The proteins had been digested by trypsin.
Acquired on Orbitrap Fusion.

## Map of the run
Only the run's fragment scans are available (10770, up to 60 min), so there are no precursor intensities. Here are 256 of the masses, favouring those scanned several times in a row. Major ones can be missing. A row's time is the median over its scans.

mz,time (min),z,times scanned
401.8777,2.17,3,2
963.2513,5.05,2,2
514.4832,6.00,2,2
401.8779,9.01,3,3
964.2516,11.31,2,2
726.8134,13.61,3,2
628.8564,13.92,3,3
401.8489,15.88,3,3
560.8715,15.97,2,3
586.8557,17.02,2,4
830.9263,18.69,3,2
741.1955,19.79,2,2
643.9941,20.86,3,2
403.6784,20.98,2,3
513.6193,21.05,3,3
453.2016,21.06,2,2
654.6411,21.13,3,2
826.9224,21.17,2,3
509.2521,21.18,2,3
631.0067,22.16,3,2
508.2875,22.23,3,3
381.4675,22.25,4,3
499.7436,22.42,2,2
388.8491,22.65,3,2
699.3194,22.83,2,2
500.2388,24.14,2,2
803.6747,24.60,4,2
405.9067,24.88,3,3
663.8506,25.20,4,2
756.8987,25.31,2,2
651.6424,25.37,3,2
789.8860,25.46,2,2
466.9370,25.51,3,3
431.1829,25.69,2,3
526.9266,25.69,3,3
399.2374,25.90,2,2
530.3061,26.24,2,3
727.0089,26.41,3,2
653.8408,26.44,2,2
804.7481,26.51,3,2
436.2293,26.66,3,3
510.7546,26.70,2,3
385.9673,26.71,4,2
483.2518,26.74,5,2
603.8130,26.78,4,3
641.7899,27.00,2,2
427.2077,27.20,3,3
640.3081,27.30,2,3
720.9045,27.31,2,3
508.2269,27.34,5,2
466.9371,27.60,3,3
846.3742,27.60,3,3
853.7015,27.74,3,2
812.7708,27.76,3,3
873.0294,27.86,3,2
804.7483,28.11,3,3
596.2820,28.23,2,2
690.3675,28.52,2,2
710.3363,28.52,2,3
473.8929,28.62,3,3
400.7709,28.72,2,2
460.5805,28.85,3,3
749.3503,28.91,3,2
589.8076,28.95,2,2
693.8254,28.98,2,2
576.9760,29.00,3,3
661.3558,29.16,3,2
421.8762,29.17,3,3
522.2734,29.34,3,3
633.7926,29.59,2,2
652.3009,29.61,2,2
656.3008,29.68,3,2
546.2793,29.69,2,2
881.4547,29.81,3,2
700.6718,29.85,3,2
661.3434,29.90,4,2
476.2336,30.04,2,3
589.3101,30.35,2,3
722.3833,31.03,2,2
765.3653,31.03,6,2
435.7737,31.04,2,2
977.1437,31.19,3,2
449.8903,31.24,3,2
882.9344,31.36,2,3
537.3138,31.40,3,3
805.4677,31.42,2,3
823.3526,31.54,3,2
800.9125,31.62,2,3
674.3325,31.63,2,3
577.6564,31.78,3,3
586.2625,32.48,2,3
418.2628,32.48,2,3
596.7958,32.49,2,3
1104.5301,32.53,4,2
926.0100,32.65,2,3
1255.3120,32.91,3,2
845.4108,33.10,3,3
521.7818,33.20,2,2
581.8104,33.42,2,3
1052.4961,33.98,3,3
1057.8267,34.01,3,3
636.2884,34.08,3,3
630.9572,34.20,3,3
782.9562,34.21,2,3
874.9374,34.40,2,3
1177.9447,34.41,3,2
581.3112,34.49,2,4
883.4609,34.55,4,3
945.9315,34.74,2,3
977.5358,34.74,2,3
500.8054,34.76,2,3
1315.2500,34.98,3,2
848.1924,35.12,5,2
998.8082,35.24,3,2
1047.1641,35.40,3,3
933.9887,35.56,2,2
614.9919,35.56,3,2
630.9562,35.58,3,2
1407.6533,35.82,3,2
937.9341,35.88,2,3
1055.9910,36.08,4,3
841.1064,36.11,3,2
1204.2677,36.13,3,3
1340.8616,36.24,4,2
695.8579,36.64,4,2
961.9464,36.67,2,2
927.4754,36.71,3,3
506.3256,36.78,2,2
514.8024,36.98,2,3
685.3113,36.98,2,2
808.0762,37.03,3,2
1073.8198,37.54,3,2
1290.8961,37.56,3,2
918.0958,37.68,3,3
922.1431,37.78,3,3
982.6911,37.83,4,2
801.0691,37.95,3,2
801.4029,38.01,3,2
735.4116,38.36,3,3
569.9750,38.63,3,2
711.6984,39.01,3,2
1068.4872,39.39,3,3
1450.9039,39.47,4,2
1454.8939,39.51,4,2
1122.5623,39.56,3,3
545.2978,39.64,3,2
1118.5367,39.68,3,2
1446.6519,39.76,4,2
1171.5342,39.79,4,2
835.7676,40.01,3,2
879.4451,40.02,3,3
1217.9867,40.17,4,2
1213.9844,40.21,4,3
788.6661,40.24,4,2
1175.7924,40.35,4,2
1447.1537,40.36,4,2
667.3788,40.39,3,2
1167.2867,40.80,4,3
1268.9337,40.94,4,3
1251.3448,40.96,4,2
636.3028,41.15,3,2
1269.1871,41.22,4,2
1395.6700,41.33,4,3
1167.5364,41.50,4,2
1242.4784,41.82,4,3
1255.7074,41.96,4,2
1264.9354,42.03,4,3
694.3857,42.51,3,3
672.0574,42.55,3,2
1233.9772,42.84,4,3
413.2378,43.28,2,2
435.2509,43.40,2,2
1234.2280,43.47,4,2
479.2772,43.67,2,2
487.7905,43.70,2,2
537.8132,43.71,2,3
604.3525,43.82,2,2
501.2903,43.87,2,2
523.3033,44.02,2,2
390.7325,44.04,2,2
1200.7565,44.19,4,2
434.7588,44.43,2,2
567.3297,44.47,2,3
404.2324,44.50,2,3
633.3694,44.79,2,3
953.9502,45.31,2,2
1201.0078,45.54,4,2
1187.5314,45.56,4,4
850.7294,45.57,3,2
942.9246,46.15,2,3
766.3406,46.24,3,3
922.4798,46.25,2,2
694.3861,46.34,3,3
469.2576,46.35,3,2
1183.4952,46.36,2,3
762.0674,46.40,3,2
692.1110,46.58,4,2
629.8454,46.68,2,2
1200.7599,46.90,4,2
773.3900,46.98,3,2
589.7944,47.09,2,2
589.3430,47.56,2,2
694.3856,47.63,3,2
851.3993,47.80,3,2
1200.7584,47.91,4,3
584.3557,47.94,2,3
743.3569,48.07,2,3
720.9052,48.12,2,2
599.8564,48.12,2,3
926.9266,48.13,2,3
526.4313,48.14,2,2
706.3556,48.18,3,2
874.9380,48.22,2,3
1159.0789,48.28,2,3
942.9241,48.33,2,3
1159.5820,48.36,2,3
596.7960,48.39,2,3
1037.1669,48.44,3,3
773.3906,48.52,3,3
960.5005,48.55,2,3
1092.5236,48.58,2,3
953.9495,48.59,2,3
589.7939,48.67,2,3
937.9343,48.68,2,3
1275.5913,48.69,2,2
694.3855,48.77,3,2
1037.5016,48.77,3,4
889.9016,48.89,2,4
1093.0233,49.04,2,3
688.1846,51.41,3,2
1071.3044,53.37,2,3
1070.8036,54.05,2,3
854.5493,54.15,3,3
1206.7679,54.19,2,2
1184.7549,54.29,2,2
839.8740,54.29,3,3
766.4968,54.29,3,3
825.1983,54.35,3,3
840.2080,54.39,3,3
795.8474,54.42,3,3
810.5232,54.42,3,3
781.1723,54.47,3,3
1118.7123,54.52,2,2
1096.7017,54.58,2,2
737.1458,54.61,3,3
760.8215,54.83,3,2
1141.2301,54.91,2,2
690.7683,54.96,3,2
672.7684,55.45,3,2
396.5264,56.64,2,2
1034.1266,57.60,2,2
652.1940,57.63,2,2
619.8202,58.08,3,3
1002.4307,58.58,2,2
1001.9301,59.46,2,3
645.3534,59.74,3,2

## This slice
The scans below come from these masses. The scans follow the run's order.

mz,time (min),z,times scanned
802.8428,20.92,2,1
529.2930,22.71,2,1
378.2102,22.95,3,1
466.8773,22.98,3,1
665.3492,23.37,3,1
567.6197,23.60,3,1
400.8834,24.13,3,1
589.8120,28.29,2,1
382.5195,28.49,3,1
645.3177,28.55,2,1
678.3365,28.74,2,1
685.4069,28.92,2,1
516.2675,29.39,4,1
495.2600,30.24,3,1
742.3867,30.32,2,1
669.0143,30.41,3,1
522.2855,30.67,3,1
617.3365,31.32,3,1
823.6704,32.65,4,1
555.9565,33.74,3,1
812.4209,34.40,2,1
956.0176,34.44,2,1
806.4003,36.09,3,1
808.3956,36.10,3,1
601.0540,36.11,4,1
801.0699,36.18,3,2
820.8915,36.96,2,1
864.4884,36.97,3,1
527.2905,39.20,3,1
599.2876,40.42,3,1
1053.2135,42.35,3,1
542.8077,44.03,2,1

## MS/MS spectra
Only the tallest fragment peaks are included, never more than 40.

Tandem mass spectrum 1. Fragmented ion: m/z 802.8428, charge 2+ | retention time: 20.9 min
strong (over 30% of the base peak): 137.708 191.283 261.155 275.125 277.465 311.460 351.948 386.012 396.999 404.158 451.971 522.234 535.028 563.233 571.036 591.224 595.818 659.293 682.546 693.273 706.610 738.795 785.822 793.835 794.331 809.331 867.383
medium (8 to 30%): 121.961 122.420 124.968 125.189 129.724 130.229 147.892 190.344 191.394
Potential peptides:
#1 [Gln->pyro-Glu]-QNNNHFAHHTC[Carbamidomethyl]NK 99%
Annotated peaks:
- y2, 261.155
- y3-17, 404.158
- y4, 522.234
- a5, 563.233
- b5, 591.224
- y5, 659.293
- precursor-18(2+), 793.835
- precursor-17(2+), 794.331
- b7, 809.331
- y7, 867.383

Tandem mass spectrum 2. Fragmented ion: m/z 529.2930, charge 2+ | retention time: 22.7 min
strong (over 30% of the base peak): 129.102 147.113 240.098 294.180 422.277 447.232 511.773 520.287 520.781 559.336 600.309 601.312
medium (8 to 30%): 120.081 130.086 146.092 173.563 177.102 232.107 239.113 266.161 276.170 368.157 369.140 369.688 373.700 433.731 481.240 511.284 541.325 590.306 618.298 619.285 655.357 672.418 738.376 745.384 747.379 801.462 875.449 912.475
Potential peptides:
#1 QQELHKFK 99%
Annotated peaks:
- imm F, 120.081
- y1-18, 129.102
- y1-17, 130.086
- y1, 147.113
- b2-18, 239.113
- b2-17, 240.098
- int HK, 266.161
- y2-18, 276.170
- y2, 294.180
- b3-18, 368.157
- b3-17, 369.140
- b6-18(2+), 373.700
- y3, 422.277
- b7-18(2+), 447.232
- b4-18, 481.240
- precursor-18(2+), 520.287
- precursor-17(2+), 520.781
- y4-18, 541.325
- y4, 559.336
- b5-18, 618.298
- b5-17, 619.285
- y5, 672.418
- b6-17, 747.379
- y6, 801.462

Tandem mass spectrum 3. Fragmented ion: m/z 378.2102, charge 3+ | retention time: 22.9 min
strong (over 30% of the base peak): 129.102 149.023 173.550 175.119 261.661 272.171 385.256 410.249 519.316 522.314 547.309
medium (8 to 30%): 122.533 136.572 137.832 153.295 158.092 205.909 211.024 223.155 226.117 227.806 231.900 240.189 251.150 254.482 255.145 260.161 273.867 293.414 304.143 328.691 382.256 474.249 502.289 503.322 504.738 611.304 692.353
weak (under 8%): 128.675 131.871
Potential peptides:
#1 RM[Oxidation]LGHHLPR 99%
Annotated peaks:
- y1-17, 158.092
- y1, 175.119
- int HL-28, 223.155
- int HL, 251.150
- y2-17, 255.145
- y4(2+), 261.661
- y2, 272.171
- b2, 304.143
- y3, 385.256
- b4-64, 410.249
- b4, 474.249
- y4, 522.314
- b5-64, 547.309
- b5, 611.304

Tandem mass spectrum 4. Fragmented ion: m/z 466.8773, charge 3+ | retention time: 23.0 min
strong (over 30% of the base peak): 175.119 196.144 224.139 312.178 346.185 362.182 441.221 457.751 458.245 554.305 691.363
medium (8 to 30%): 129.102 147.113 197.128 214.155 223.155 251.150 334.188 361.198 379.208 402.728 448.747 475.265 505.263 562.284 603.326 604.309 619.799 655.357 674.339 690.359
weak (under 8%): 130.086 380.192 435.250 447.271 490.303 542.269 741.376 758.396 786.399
Potential peptides:
#1 C[Carbamidomethyl]DNSSQYVNRR 90%
Annotated peaks:
- y1, 175.119
- y8(2+), 505.263
- y9(2+), 562.284
- y10(2+), 619.799
- y5-17, 690.359

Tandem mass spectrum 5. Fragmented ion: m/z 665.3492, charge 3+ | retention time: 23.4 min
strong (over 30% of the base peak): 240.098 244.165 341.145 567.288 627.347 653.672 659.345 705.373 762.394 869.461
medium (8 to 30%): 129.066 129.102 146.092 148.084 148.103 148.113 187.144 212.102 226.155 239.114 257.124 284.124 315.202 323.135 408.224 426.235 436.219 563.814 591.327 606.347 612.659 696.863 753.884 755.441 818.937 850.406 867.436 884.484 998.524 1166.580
Potential peptides:
#1 QQTINPADKNEKPQSAPK 99%
Annotated peaks:
- y1-18, 129.102
- int NP, 212.102
- y2-18, 226.155
- b2-18, 239.114
- b2-17, 240.098
- y2, 244.165
- b2, 257.124
- int PAD, 284.124
- y3, 315.202
- b3-17, 341.145
- int TINP, 426.235
- y10(2+), 563.814
- b5-18, 567.288
- y6, 627.347
- precursor-18(3+), 659.345
- y13-17(2+), 696.863
- y13(2+), 705.373
- y14-17(2+), 753.884
- y7, 755.441
- y14(2+), 762.394
- y15(2+), 818.937
- b8-18, 850.406
- y16(2+), 869.461
- y8, 884.484
- y9, 998.524

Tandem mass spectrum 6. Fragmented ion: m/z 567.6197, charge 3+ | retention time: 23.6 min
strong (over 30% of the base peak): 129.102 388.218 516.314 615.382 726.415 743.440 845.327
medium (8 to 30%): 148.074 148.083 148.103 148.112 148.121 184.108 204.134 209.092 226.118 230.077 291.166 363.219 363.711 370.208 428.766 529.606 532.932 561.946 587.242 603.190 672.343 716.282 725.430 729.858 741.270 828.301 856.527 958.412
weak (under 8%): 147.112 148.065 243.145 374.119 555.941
Potential peptides:
#1 NKDNDEEIQVKPSGK 99%
Annotated peaks:
- y1-18, 129.102
- y1, 147.112
- y2, 204.134
- b2-17, 226.118
- int DN, 230.077
- b2, 243.145
- y3, 291.166
- y7-18(2+), 363.219
- y7-17(2+), 363.711
- y4-18, 370.208
- int DEE, 374.119
- y4, 388.218
- y8(2+), 428.766
- y5, 516.314
- y14(3+), 529.606
- precursor-17(3+), 561.946
- b5, 587.242
- y6, 615.382
- y12(2+), 672.343
- b6, 716.282
- y7-18, 725.430
- y7-17, 726.415
- y13(2+), 729.858
- y7, 743.440
- b7-17, 828.301
- b7, 845.327
- y8, 856.527
- b8, 958.412

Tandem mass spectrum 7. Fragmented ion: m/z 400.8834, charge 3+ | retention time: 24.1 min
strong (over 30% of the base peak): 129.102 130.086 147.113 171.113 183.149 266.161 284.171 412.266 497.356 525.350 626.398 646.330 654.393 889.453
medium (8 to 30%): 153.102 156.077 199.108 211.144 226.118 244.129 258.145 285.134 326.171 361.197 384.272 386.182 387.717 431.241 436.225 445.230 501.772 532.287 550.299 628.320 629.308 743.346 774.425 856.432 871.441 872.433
Potential peptides:
#1 TPIDKNTFHK 99%
Annotated peaks:
- y1-18, 129.102
- y1-17, 130.086
- y1, 147.113
- a2, 171.113
- int PI-28, 183.149
- b2, 199.108
- int PI, 211.144
- int DK, 244.129
- y2-18, 266.161
- y2, 284.171
- int FH, 285.134
- int PID, 326.171
- int TFH, 386.182
- y6(2+), 387.717
- y3, 431.241
- y7-18(2+), 436.225
- y7(2+), 445.230
- y8(2+), 501.772
- y4, 532.287
- y9(2+), 550.299
- y5-18, 628.320
- y5-17, 629.308
- y5, 646.330
- y6, 774.425
- y7-18, 871.441
- y7-17, 872.433
- y7, 889.453

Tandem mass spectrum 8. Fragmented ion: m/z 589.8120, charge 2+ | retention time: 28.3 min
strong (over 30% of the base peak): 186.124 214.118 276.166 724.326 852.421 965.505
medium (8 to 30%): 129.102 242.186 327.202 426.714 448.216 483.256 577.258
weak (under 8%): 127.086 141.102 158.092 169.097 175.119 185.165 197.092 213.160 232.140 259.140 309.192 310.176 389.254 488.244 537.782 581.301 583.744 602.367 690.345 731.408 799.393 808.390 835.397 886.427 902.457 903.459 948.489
Potential peptides:
#1 NVLKFEGDTR 99%
Annotated peaks:
- y1-17, 158.092
- y1, 175.119
- int VL-28, 185.165
- a2, 186.124
- b2-17, 197.092
- int VL, 213.160
- b2, 214.118
- int LK, 242.186
- y2-17, 259.140
- y2, 276.166
- b3-18, 309.192
- b3-17, 310.176
- b3, 327.202
- int LKF, 389.254
- y7(2+), 426.714
- y4, 448.216
- y8(2+), 483.256
- y5, 577.258
- precursor-17(2+), 581.301
- b5, 602.367
- y6, 724.326
- b6, 731.408
- y7-17, 835.397
- y7, 852.421
- b8-17, 886.427
- b8, 903.459
- y8, 965.505

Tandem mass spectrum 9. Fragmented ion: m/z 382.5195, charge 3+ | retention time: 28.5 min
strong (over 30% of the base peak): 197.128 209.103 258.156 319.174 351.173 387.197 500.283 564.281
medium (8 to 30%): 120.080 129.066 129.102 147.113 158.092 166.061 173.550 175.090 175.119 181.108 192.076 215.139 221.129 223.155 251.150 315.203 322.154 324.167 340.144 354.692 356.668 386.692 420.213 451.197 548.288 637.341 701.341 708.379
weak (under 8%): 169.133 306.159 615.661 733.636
Potential peptides:
#1 ELMAHLEM[Oxidation]R 99%
Annotated peaks:
- y1-17, 158.092
- y1, 175.119
- a2, 215.139
- y2-64, 258.156
- y5-64(2+), 319.174
- y2, 322.154
- int MAH, 340.144
- y5(2+), 351.173
- y6-64(2+), 354.692
- y6(2+), 386.692
- y3-64, 387.197
- y3, 451.197
- y4-64, 500.283
- y4, 564.281
- y5-64, 637.341
- y5, 701.341
- y6-64, 708.379

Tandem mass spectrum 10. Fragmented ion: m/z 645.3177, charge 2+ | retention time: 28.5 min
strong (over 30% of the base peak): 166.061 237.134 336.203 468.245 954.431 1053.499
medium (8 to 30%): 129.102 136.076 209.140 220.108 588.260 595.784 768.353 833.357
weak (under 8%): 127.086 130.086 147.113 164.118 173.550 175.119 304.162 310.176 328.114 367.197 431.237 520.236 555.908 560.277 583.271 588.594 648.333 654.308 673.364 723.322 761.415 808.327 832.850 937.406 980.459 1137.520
Potential peptides:
#1 VHVWNADTGYK 99%
Annotated peaks:
- y1-18, 129.102
- y1-17, 130.086
- imm Y, 136.076
- y1, 147.113
- a2, 209.140
- b2, 237.134
- y2, 310.176
- b3, 336.203
- y3, 367.197
- y4, 468.245
- y5, 583.271
- y10(2+), 595.784
- y6, 654.308
- y7, 768.353
- y8-17, 937.406
- y8, 954.431
- b9, 980.459
- y9, 1053.499

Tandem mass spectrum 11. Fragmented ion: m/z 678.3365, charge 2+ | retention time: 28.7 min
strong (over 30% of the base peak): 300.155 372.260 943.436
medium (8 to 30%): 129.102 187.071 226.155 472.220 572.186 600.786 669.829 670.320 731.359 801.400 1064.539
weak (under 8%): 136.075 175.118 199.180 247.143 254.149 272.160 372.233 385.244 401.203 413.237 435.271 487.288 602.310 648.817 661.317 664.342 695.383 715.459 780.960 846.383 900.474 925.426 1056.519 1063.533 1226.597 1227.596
Potential peptides:
#1 ADLIPDEDDPKK 99%
Annotated peaks:
- y1-18, 129.102
- b2, 187.071
- int PK, 226.155
- a3, 272.160
- b3, 300.155
- y3, 372.260
- a4, 385.244
- b4, 413.237
- y8(2+), 472.220
- y4, 487.288
- int PDEDD, 572.186
- y5, 602.310
- precursor-17(2+), 669.829
- y6, 731.359
- y7, 846.383
- y8-18, 925.426
- y8, 943.436
- y9, 1056.519
Likely interfering peptide: KYYVHNDIFR (2+), giving y1 175.118, y3 435.271, y5 664.342, y6 801.400, y7 900.474, y8 1063.533, y9 1226.597

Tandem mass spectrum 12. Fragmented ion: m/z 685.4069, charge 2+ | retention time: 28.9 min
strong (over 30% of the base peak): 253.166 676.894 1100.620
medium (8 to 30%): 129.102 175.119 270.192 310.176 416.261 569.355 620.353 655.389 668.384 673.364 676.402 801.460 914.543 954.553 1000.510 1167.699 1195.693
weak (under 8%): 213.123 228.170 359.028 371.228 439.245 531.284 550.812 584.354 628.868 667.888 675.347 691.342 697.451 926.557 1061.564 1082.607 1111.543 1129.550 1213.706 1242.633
Potential peptides:
#1 LRWLKQEQLR 99%
Annotated peaks:
- y1, 175.119
- b2-17, 253.166
- b2, 270.192
- y3, 416.261
- b3-17, 439.245
- y8(2+), 550.812
- b4, 569.355
- y9-17(2+), 620.353
- y9(2+), 628.868
- y5, 673.364
- precursor-18(2+), 676.402
- precursor-17(2+), 676.894
- b5, 697.451
- y6, 801.460
- y7, 914.543
- a7, 926.557
- b7, 954.553
- b8, 1082.607
- y8, 1100.620
- a9, 1167.699
- b9, 1195.693

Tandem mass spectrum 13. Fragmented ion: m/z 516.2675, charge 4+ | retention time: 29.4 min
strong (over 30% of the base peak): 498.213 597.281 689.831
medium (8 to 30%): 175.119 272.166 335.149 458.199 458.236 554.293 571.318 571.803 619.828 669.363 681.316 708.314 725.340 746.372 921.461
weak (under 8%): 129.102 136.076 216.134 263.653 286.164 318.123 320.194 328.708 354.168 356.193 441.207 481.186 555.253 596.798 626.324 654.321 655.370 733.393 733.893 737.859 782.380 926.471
Potential peptides:
#1 SKQNLIGERDPVQVYC[Carbamidomethyl]R 98%
Annotated peaks:
- imm Y, 136.076
- y1, 175.119
- b2, 216.134
- b5(2+), 286.164
- y2-17, 318.123
- y2, 335.149
- int QNL, 356.193
- int GERD, 458.199
- b4, 458.236
- y3-17, 481.186
- y3, 498.213
- b5-17, 554.293
- b5, 571.318
- y9(2+), 596.798
- y4, 597.281
- b11(2+), 619.828
- b12(2+), 669.363
- y11-17(2+), 681.316
- y11(2+), 689.831
- y5-17, 708.314
- y5, 725.340
- b13(2+), 733.393
- b13(2+) M+1, 733.893
- y12-17(2+), 737.859
- y12(2+), 746.372
- y7, 921.461

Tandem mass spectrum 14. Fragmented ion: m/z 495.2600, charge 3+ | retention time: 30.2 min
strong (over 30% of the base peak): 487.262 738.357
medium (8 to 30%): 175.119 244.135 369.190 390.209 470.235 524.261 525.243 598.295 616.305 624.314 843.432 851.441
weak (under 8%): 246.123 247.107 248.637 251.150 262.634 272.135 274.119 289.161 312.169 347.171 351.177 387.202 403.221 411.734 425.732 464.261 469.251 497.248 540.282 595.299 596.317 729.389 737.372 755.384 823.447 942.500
Potential peptides:
#1 QYIHVNIEPTNR 99%
Annotated peaks:
- y1, 175.119
- y4(2+), 244.135
- int IH, 251.150
- b4-18(2+), 262.634
- y2-17, 272.135
- b2-18, 274.119
- y2, 289.161
- b5-18(2+), 312.169
- int HVN, 351.177
- b6-18(2+), 369.190
- b3-18, 387.202
- y3, 390.209
- b7-18(2+), 425.732
- int IHVN, 464.261
- y4-18, 469.251
- y4-17, 470.235
- y4, 487.262
- b4-18, 524.261
- b4-17, 525.243
- y9(2+), 540.282
- y5-18, 598.295
- y5, 616.305
- b5-17, 624.314
- y6, 729.389
- b6-18, 737.372
- b6-17, 738.357
- b6, 755.384
- y7, 843.432
- b7-17, 851.441
- y8, 942.500

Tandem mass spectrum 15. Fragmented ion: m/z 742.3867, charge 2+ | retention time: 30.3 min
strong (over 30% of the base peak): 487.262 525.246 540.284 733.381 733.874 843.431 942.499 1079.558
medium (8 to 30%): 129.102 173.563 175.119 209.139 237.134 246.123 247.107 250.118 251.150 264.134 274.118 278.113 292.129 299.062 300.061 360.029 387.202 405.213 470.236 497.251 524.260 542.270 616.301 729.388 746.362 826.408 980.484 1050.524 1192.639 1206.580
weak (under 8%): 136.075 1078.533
Same neutral mass as scan 14, at another charge and at about the same time. The peaks in common include that scan's y1, y4, y5, y6, y7, y8 and y9(2+).
Potential peptides:
#1 QYIHVNIEPTNR 99%
Annotated peaks:
- imm Y, 136.075
- y1, 175.119
- int HV-28, 209.139
- int HV, 237.134
- int IH, 251.150
- a2, 264.134
- b2-18, 274.118
- b2, 292.129
- b3-18, 387.202
- b3, 405.213
- y4-17, 470.236
- y4, 487.262
- b4-18, 524.260
- b4-17, 525.246
- y9(2+), 540.284
- b4, 542.270
- y5, 616.301
- y6, 729.388
- precursor-18(2+), 733.381
- precursor-17(2+), 733.874
- y7-17, 826.408
- y7, 843.431
- y8, 942.499
- b8-17, 980.484
- y9, 1079.558
- y10, 1192.639

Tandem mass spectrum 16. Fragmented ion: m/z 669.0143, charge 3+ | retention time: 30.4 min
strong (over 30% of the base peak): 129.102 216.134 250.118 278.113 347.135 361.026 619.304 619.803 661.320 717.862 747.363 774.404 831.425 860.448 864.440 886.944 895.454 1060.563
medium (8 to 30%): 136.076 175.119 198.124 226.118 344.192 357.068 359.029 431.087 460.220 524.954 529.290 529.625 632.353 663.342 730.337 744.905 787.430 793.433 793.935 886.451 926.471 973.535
Compared with scan 13, this peptide measures about 57.02 Da lighter. Recurring here: scan 13's b2 and y1. Shifted by that mass, divided by the ion's charge: scan 13's y7 to 864.440, y11(2+) to 661.320, y12(2+) to 717.862.
Potential peptides:
#1 SKQNLIGERDPVQVYCR 90%
Annotated peaks:
- imm Y, 136.076
- y1, 175.119
- b2-18, 198.124
- b2, 216.134
- b3, 344.192
- y11(2+), 661.320
- precursor-17(3+), 663.342
- y12(2+), 717.862
- y13(2+), 774.404
- y14(2+), 831.425
- y7, 864.440
- y15-18(2+), 886.451
- y15-17(2+), 886.944
- y15(2+), 895.454

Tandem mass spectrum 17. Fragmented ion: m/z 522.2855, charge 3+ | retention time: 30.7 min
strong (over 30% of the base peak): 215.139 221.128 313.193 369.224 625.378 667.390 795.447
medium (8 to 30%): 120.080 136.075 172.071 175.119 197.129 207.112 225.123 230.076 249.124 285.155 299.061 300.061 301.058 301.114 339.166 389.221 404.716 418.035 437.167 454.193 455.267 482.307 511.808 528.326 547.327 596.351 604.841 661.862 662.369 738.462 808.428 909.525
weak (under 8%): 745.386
Potential peptides:
#1 ELNDALGNLPPQKR 99%
Annotated peaks:
- int GN, 172.071
- y1, 175.119
- a2, 215.139
- b2-18, 225.123
- int ND, 230.076
- int LGN, 285.155
- int NDA, 301.114
- y5(2+), 313.193
- b3-18, 339.166
- b4-18, 454.193
- y8(2+), 455.267
- y9(2+), 511.808
- y4, 528.326
- y10(2+), 547.327
- y11(2+), 604.841
- y5, 625.378
- y12(2+), 661.862
- y12(2+) M+1, 662.369
- y6, 738.462
- y8, 909.525

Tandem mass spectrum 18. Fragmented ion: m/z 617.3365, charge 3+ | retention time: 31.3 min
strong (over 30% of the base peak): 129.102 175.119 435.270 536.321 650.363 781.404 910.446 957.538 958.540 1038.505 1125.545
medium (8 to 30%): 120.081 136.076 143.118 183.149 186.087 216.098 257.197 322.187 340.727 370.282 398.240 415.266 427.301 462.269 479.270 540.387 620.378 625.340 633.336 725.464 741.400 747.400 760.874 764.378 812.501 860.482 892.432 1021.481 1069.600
Potential peptides:
#1 KKLGIGQSQEMNTLFR 99%
Annotated peaks:
- imm F, 120.081
- b2(2+), 129.102
- y1, 175.119
- int GQ, 186.087
- int QS, 216.098
- b2, 257.197
- y2, 322.187
- b3, 370.282
- b8-17(2+), 398.240
- b4, 427.301
- y3, 435.270
- b9-17(2+), 462.269
- y4, 536.321
- b5, 540.387
- y5-17, 633.336
- y5, 650.363
- b7, 725.464
- y6-17, 764.378
- y6, 781.404
- b8, 812.501
- y7-18, 892.432
- y7, 910.446
- y8-17, 1021.481
- y8, 1038.505
- b10, 1069.600
- y9, 1125.545

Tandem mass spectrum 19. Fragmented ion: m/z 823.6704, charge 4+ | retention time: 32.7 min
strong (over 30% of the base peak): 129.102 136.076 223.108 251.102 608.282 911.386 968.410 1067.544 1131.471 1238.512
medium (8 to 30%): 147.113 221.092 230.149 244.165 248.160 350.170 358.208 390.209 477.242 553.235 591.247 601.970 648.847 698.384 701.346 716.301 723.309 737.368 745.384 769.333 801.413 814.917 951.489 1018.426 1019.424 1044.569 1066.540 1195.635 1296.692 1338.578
Potential peptides:
#1 VRPFNARETSQDAKCVVSMQGNTTSIINPK 90%
Annotated peaks:
- y1-18, 129.102
- y1, 147.113
- y2, 244.165
- y3, 358.208
- b12(2+), 701.346
- y14(2+), 745.384
- b17(2+), 951.489
- y10, 1044.569

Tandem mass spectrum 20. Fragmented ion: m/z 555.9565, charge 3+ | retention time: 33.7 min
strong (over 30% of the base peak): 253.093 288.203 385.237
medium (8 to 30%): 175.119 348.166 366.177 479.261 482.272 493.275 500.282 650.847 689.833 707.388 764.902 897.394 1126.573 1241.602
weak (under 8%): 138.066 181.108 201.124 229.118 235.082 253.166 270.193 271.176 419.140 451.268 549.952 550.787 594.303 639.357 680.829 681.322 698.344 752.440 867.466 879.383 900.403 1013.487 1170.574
Potential peptides:
#1 HDLLSDTDLRPDLR 99%
Annotated peaks:
- y1, 175.119
- int LS, 201.124
- int DL, 229.118
- b2-18, 235.082
- b2, 253.093
- y2-18, 270.193
- y2-17, 271.176
- y2, 288.203
- b3-18, 348.166
- b3, 366.177
- y6(2+), 385.237
- int SDTD, 419.140
- a4, 451.268
- b4, 479.261
- y4-18, 482.272
- y8(2+), 493.275
- y4, 500.282
- precursor-18(3+), 549.952
- y9(2+), 550.787
- y10(2+), 594.303
- y5-17, 639.357
- y11(2+), 650.847
- b12-18(2+), 680.829
- b6, 681.322
- b12(2+), 689.833
- y12(2+), 707.388
- y6-17, 752.440
- y13(2+), 764.902
- y7-17, 867.466
- b8-18, 879.383
- b8, 897.394
- y10-17, 1170.574

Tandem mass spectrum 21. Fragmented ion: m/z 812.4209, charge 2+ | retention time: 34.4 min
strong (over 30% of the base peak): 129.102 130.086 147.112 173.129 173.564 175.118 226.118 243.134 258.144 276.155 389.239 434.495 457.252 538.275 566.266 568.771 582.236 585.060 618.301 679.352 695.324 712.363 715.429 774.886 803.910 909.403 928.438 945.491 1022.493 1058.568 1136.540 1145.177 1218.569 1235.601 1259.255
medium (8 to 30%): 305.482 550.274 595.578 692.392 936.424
Potential peptides:
#1 SLNNHLDDLNVLEK 99%
Annotated peaks:
- y1-18, 129.102
- y1-17, 130.086
- y1, 147.112
- a2, 173.129
- int LE, 243.134
- y2-18, 258.144
- y2, 276.155
- y3, 389.239
- a5, 538.275
- b5, 566.266
- b10(2+), 568.771
- b11(2+), 618.301
- b6, 679.352
- y12(2+), 712.363
- y6, 715.429
- precursor-17(2+), 803.910
- b8, 909.403
- y8, 945.491
- b9, 1022.493
- y9, 1058.568
- b10, 1136.540
- b11-17, 1218.569
- b11, 1235.601

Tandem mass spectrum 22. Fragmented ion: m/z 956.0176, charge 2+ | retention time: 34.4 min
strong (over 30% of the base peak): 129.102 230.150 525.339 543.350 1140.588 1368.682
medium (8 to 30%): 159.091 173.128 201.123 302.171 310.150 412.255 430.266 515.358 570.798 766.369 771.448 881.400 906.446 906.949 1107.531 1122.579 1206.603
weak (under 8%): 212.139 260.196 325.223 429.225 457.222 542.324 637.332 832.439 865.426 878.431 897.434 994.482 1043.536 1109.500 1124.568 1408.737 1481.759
Potential peptides:
#1 SLTKLPMPPNTQVEDLK 99%
Annotated peaks:
- y1-18, 129.102
- a2, 173.128
- b2, 201.123
- int TK-18, 212.139
- int TK, 230.150
- y2, 260.196
- b3, 302.171
- b4-18, 412.255
- b4, 430.266
- a5, 515.358
- b5-18, 525.339
- b5, 543.350
- y10(2+), 570.798
- int PPNTQV, 637.332
- b7, 771.448
- y7, 832.439
- y9, 1043.536
- y10-18, 1122.579
- y10, 1140.588
- y12, 1368.682
- y13, 1481.759

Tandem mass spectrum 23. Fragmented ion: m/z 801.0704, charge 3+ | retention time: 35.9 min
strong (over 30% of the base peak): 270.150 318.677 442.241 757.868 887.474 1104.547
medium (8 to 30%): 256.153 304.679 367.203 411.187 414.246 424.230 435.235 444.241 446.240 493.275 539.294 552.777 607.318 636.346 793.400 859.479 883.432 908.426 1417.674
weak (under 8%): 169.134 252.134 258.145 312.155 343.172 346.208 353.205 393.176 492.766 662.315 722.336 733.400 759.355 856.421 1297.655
Potential peptides:
#1 ERGVPPPPGPPSEPVDWNFAQK 99%
Annotated peaks:
- int PPG, 252.134
- y2-17, 258.145
- b5(2+), 270.150
- int PVD, 312.155
- b6(2+), 318.677
- b3, 343.172
- y3, 346.208
- b7(2+), 367.203
- int PPSE, 411.187
- a4, 414.246
- b4-18, 424.230
- b9-18(2+), 435.235
- b4, 442.241
- b9(2+), 444.241
- int PPPPG, 446.240
- b10(2+), 492.766
- y4, 493.275
- b5, 539.294
- y9(2+), 552.777
- y5, 607.318
- b6, 636.346
- b7, 733.400
- y13(2+), 757.868
- y6, 793.400
- a9, 859.479
- y16(2+), 883.432
- b9, 887.474
- y7, 908.426
- y9, 1104.547
- b13, 1297.655
- y12, 1417.674

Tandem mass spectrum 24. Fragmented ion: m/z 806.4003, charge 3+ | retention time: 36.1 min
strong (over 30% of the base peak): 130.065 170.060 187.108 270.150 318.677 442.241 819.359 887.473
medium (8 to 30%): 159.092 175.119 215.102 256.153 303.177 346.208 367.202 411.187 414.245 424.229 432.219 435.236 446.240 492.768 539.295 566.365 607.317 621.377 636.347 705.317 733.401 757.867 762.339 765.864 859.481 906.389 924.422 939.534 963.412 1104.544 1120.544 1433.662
Potential peptides:
#1 ERGVPPPPGPPSEPVDW[Oxidation]NFAQK 40%
Annotated peaks:
- imm W, 159.092
- int VD-28, 187.108
- int VD, 215.102
- b5(2+), 270.150
- b6(2+), 318.677
- y3, 346.208
- b7(2+), 367.202
- int PPSE, 411.187
- a4, 414.245
- b4-18, 424.229
- b9-18(2+), 435.236
- b4, 442.241
- int PPPPG, 446.240
- b10(2+), 492.768
- b5, 539.295
- y5, 607.317
- b6, 636.347
- b7, 733.401
- y13(2+), 765.864
- a9, 859.481
- b9, 887.473
- y7, 924.422
- y9, 1120.544
- y12, 1433.662

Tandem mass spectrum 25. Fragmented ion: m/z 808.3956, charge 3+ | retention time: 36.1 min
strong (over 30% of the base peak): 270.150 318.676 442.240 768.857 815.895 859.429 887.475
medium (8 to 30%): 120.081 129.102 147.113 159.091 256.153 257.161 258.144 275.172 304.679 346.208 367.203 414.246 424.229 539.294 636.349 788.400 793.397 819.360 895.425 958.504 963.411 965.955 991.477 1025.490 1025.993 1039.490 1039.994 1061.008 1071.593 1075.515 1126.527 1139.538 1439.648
Against scan 23, the neutral mass is about 21.98 Da heavier. Recurring here: scan 23's b5, b5(2+), b6, b6(2+), b7(2+), b9, y3 and y6. Moved by the same mass, divided by the ion's charge: that scan's y9 to 1126.527, y12 to 1439.648, y13(2+) to 768.857.
Potential peptides:
#1 ERGVPPPPGPPSEPVDWNFAQK + a sodium ion in place of a proton (+21.982 Da) (site open) 90%
Annotated peaks:
- imm F, 120.081
- y1-18, 129.102
- y1, 147.113
- imm W, 159.091
- y2-18, 257.161
- y2-17, 258.144
- b5(2+), 270.150
- y2, 275.172
- b6(2+), 318.676
- y3, 346.208
- b7(2+), 367.203
- a4, 414.246
- b4-18, 424.229
- b4, 442.240
- b5, 539.294
- b6, 636.349
- y13(2+), 768.857
- y6, 793.397
- b16(2+), 815.895
- b9, 887.475
- b18(2+), 965.955
- y18(2+), 991.477
- b19(2+), 1039.490
- b19(2+) M+1, 1039.994
- y20-17(2+), 1061.008
- y9, 1126.527
- y12, 1439.648

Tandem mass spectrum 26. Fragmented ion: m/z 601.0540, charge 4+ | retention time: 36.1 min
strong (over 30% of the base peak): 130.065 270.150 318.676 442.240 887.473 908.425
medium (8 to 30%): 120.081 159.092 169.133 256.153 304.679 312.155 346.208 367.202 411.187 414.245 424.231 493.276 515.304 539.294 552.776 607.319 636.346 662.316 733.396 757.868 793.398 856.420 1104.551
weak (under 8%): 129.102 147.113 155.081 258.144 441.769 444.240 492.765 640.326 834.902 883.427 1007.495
The same neutral mass as scan 23, at another charge and at about the same time. The peaks in common include scan 23's y4, y5, y6, y7, y9, y9(2+), y13(2+) and y16(2+).
Potential peptides:
#1 ERGVPPPPGPPSEPVDWNFAQK 99%
Annotated peaks:
- imm F, 120.081
- y1-18, 129.102
- y1, 147.113
- int PG, 155.081
- imm W, 159.092
- y2-17, 258.144
- b5(2+), 270.150
- int PVD, 312.155
- b6(2+), 318.676
- y3, 346.208
- b7(2+), 367.202
- int PPSE, 411.187
- a4, 414.245
- b4-18, 424.231
- b4, 442.240
- b9(2+), 444.240
- b10(2+), 492.765
- y4, 493.276
- b5, 539.294
- y9(2+), 552.776
- y5, 607.319
- b6, 636.346
- b13-18(2+), 640.326
- b7, 733.396
- y13(2+), 757.868
- y6, 793.398
- y15(2+), 834.902
- y16(2+), 883.427
- b9, 887.473
- y7, 908.425
- y8, 1007.495
- y9, 1104.551

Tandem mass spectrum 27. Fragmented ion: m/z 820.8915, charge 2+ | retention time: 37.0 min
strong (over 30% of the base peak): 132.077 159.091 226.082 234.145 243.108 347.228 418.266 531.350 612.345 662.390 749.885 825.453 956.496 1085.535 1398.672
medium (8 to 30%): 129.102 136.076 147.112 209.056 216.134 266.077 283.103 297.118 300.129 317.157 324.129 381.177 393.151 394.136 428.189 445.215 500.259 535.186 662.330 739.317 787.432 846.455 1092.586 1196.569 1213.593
Potential peptides:
#1 NQGQQEMYMLAISK 99%
Annotated peaks:
- y1-18, 129.102
- imm Y, 136.076
- y1, 147.112
- y2-18, 216.134
- b2-17, 226.082
- y2, 234.145
- b2, 243.108
- b3-17, 283.103
- b3, 300.129
- y3, 347.228
- y4, 418.266
- b4, 428.189
- y5, 531.350
- y11-18(2+), 662.330
- y6, 662.390
- y7, 825.453
- y8, 956.496
- y9, 1085.535
- y10-17, 1196.569
- y10, 1213.593
- y12, 1398.672

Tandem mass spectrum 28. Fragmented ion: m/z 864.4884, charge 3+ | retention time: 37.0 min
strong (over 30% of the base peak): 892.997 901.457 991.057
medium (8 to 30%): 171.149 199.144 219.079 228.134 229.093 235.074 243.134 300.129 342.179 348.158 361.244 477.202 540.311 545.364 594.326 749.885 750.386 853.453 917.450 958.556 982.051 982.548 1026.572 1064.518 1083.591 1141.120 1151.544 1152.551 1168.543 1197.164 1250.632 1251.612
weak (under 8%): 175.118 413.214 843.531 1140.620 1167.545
Potential peptides:
#1 VVLNNAPVGSANQQIKDNALALTLK 90%
Annotated peaks:
- a2, 171.149
- b2, 199.144
- int LN, 228.134
- int NN, 229.093
- int NNA, 300.129
- int LNN, 342.179
- y3, 361.244
- int LNNA, 413.214
- b5, 540.311
- y5, 545.364
- b6-17, 594.326
- y8, 843.531
- y17(2+), 892.997
- y9, 958.556
- y19-18(2+), 982.051
- y19-17(2+), 982.548
- y19(2+), 991.057
- y20(2+), 1026.572
- y21(2+), 1083.591
- y22(2+), 1140.620
- y22(2+) M+1, 1141.120
- y23(2+), 1197.164
Likely interfering peptide: SM[Oxidation]LEVSYPMENGVVR (2+), giving y1 175.118, b2 235.074, b3 348.158, b4 477.202, y8 901.457, y9 1064.518, y10 1151.544

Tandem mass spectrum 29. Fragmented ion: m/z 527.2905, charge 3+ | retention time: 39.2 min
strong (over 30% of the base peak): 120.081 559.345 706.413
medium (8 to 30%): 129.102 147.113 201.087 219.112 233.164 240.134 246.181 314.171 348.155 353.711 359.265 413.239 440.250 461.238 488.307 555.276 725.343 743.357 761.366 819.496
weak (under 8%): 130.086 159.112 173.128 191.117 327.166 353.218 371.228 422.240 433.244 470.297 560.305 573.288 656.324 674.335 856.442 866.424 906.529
Potential peptides:
#1 EKISDTSLFAELVK 99%
Annotated peaks:
- imm F, 120.081
- y1-18, 129.102
- y1-17, 130.086
- y1, 147.113
- int FA-28, 191.117
- int AE, 201.087
- int FA, 219.112
- b2-18, 240.134
- y2, 246.181
- int AEL, 314.171
- int FAE, 348.155
- b3-18, 353.218
- y6(2+), 353.711
- y3, 359.265
- b3, 371.228
- int AELV, 413.239
- b4-18, 440.250
- int LFAE, 461.238
- y4-18, 470.297
- y4, 488.307
- b5-18, 555.276
- y5, 559.345
- b5, 573.288
- b6-18, 656.324
- b6, 674.335
- y6, 706.413
- b7-18, 743.357
- b7, 761.366
- y7, 819.496
- b8-18, 856.442
- y8, 906.529

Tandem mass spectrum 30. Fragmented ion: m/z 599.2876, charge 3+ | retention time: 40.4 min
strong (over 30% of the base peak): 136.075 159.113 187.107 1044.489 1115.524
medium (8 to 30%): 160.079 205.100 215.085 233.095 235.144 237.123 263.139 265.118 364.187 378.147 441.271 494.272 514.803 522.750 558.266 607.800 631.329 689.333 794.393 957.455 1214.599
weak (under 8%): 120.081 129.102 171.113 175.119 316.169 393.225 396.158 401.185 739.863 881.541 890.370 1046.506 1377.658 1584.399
Potential peptides:
#1 SVMTYVASYYHTFAR 99%
Annotated peaks:
- imm F, 120.081
- imm Y, 136.075
- a2, 159.113
- int VA, 171.113
- y1, 175.119
- b2, 187.107
- int MT-28, 205.100
- int MT-18, 215.085
- int MT, 233.095
- int YV-28, 235.144
- int TY-28, 237.123
- int YV, 263.139
- int TY, 265.118
- y5(2+), 316.169
- int TYV, 364.187
- int MTY-18, 378.147
- y3, 393.225
- int MTY, 396.158
- b4-18, 401.185
- y4, 494.272
- y8(2+), 522.750
- y9(2+), 558.266
- y10(2+), 607.800
- y5, 631.329
- y11(2+), 689.333
- y12(2+), 739.863
- y6, 794.393
- y7, 957.455
- y8, 1044.489
- y9, 1115.524
- y10, 1214.599
- y11, 1377.658

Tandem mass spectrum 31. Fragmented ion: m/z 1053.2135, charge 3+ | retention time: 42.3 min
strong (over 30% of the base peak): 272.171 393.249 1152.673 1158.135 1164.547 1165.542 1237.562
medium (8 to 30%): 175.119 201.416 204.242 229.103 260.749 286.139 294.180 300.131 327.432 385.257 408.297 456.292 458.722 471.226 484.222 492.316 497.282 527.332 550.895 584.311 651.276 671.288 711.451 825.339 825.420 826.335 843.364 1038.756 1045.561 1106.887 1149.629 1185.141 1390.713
Potential peptides:
#1 NNAENNSVPPVVVLDNSNQPSGSLLAAALPR 90%
Annotated peaks:
- y1, 175.119
- y2, 272.171
- int VPP, 294.180
- b3, 300.131
- y3, 385.257
- int VPPV, 393.249
- y4, 456.292
- int PPVVV, 492.316
- y5, 527.332
- y7, 711.451
- b8-18, 825.339
- b8-17, 826.335
- b8, 843.364
- y23-17(2+), 1149.629
- y12, 1152.673
- y23(2+), 1158.135

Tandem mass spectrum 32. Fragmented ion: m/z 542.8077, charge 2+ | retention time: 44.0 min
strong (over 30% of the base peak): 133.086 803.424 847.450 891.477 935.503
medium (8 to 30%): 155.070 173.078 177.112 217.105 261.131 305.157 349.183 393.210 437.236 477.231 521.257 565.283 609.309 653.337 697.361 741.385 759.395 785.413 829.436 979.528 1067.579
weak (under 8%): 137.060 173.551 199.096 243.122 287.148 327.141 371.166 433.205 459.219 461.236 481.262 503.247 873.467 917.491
Potential peptides: unidentified

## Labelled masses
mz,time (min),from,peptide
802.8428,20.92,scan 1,[Gln->pyro-Glu]-QNNNHFAHHTC[Carbamidomethyl]NK
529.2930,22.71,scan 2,QQELHKFK
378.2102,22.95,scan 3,RM[Oxidation]LGHHLPR
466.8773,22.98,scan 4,C[Carbamidomethyl]DNSSQYVNRR
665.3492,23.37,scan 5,QQTINPADKNEKPQSAPK
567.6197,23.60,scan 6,NKDNDEEIQVKPSGK
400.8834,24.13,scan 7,TPIDKNTFHK
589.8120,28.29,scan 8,NVLKFEGDTR
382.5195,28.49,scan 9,ELMAHLEM[Oxidation]R
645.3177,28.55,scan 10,VHVWNADTGYK
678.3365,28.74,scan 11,ADLIPDEDDPKK
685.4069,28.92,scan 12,LRWLKQEQLR
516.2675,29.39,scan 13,SKQNLIGERDPVQVYC[Carbamidomethyl]R
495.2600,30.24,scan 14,QYIHVNIEPTNR
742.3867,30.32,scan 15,QYIHVNIEPTNR
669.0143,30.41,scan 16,SKQNLIGERDPVQVYCR
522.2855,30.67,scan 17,ELNDALGNLPPQKR
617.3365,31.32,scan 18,KKLGIGQSQEMNTLFR
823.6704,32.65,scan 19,VRPFNARETSQDAKCVVSMQGNTTSIINPK
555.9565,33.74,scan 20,HDLLSDTDLRPDLR
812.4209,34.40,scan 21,SLNNHLDDLNVLEK
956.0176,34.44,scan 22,SLTKLPMPPNTQVEDLK
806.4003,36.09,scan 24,ERGVPPPPGPPSEPVDW[Oxidation]NFAQK (only a guess)
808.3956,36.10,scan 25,"ERGVPPPPGPPSEPVDWNFAQK, carrying a sodium ion in place of a proton (+21.982 Da) at an undetermined site"
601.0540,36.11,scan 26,ERGVPPPPGPPSEPVDWNFAQK
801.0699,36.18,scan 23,ERGVPPPPGPPSEPVDWNFAQK
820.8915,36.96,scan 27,NQGQQEMYMLAISK
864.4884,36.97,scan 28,VVLNNAPVGSANQQIKDNALALTLK
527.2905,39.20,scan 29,EKISDTSLFAELVK
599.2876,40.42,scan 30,SVMTYVASYYHTFAR
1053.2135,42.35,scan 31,NNAENNSVPPVVVLDNSNQPSGSLLAAALPR
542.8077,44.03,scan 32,unassigned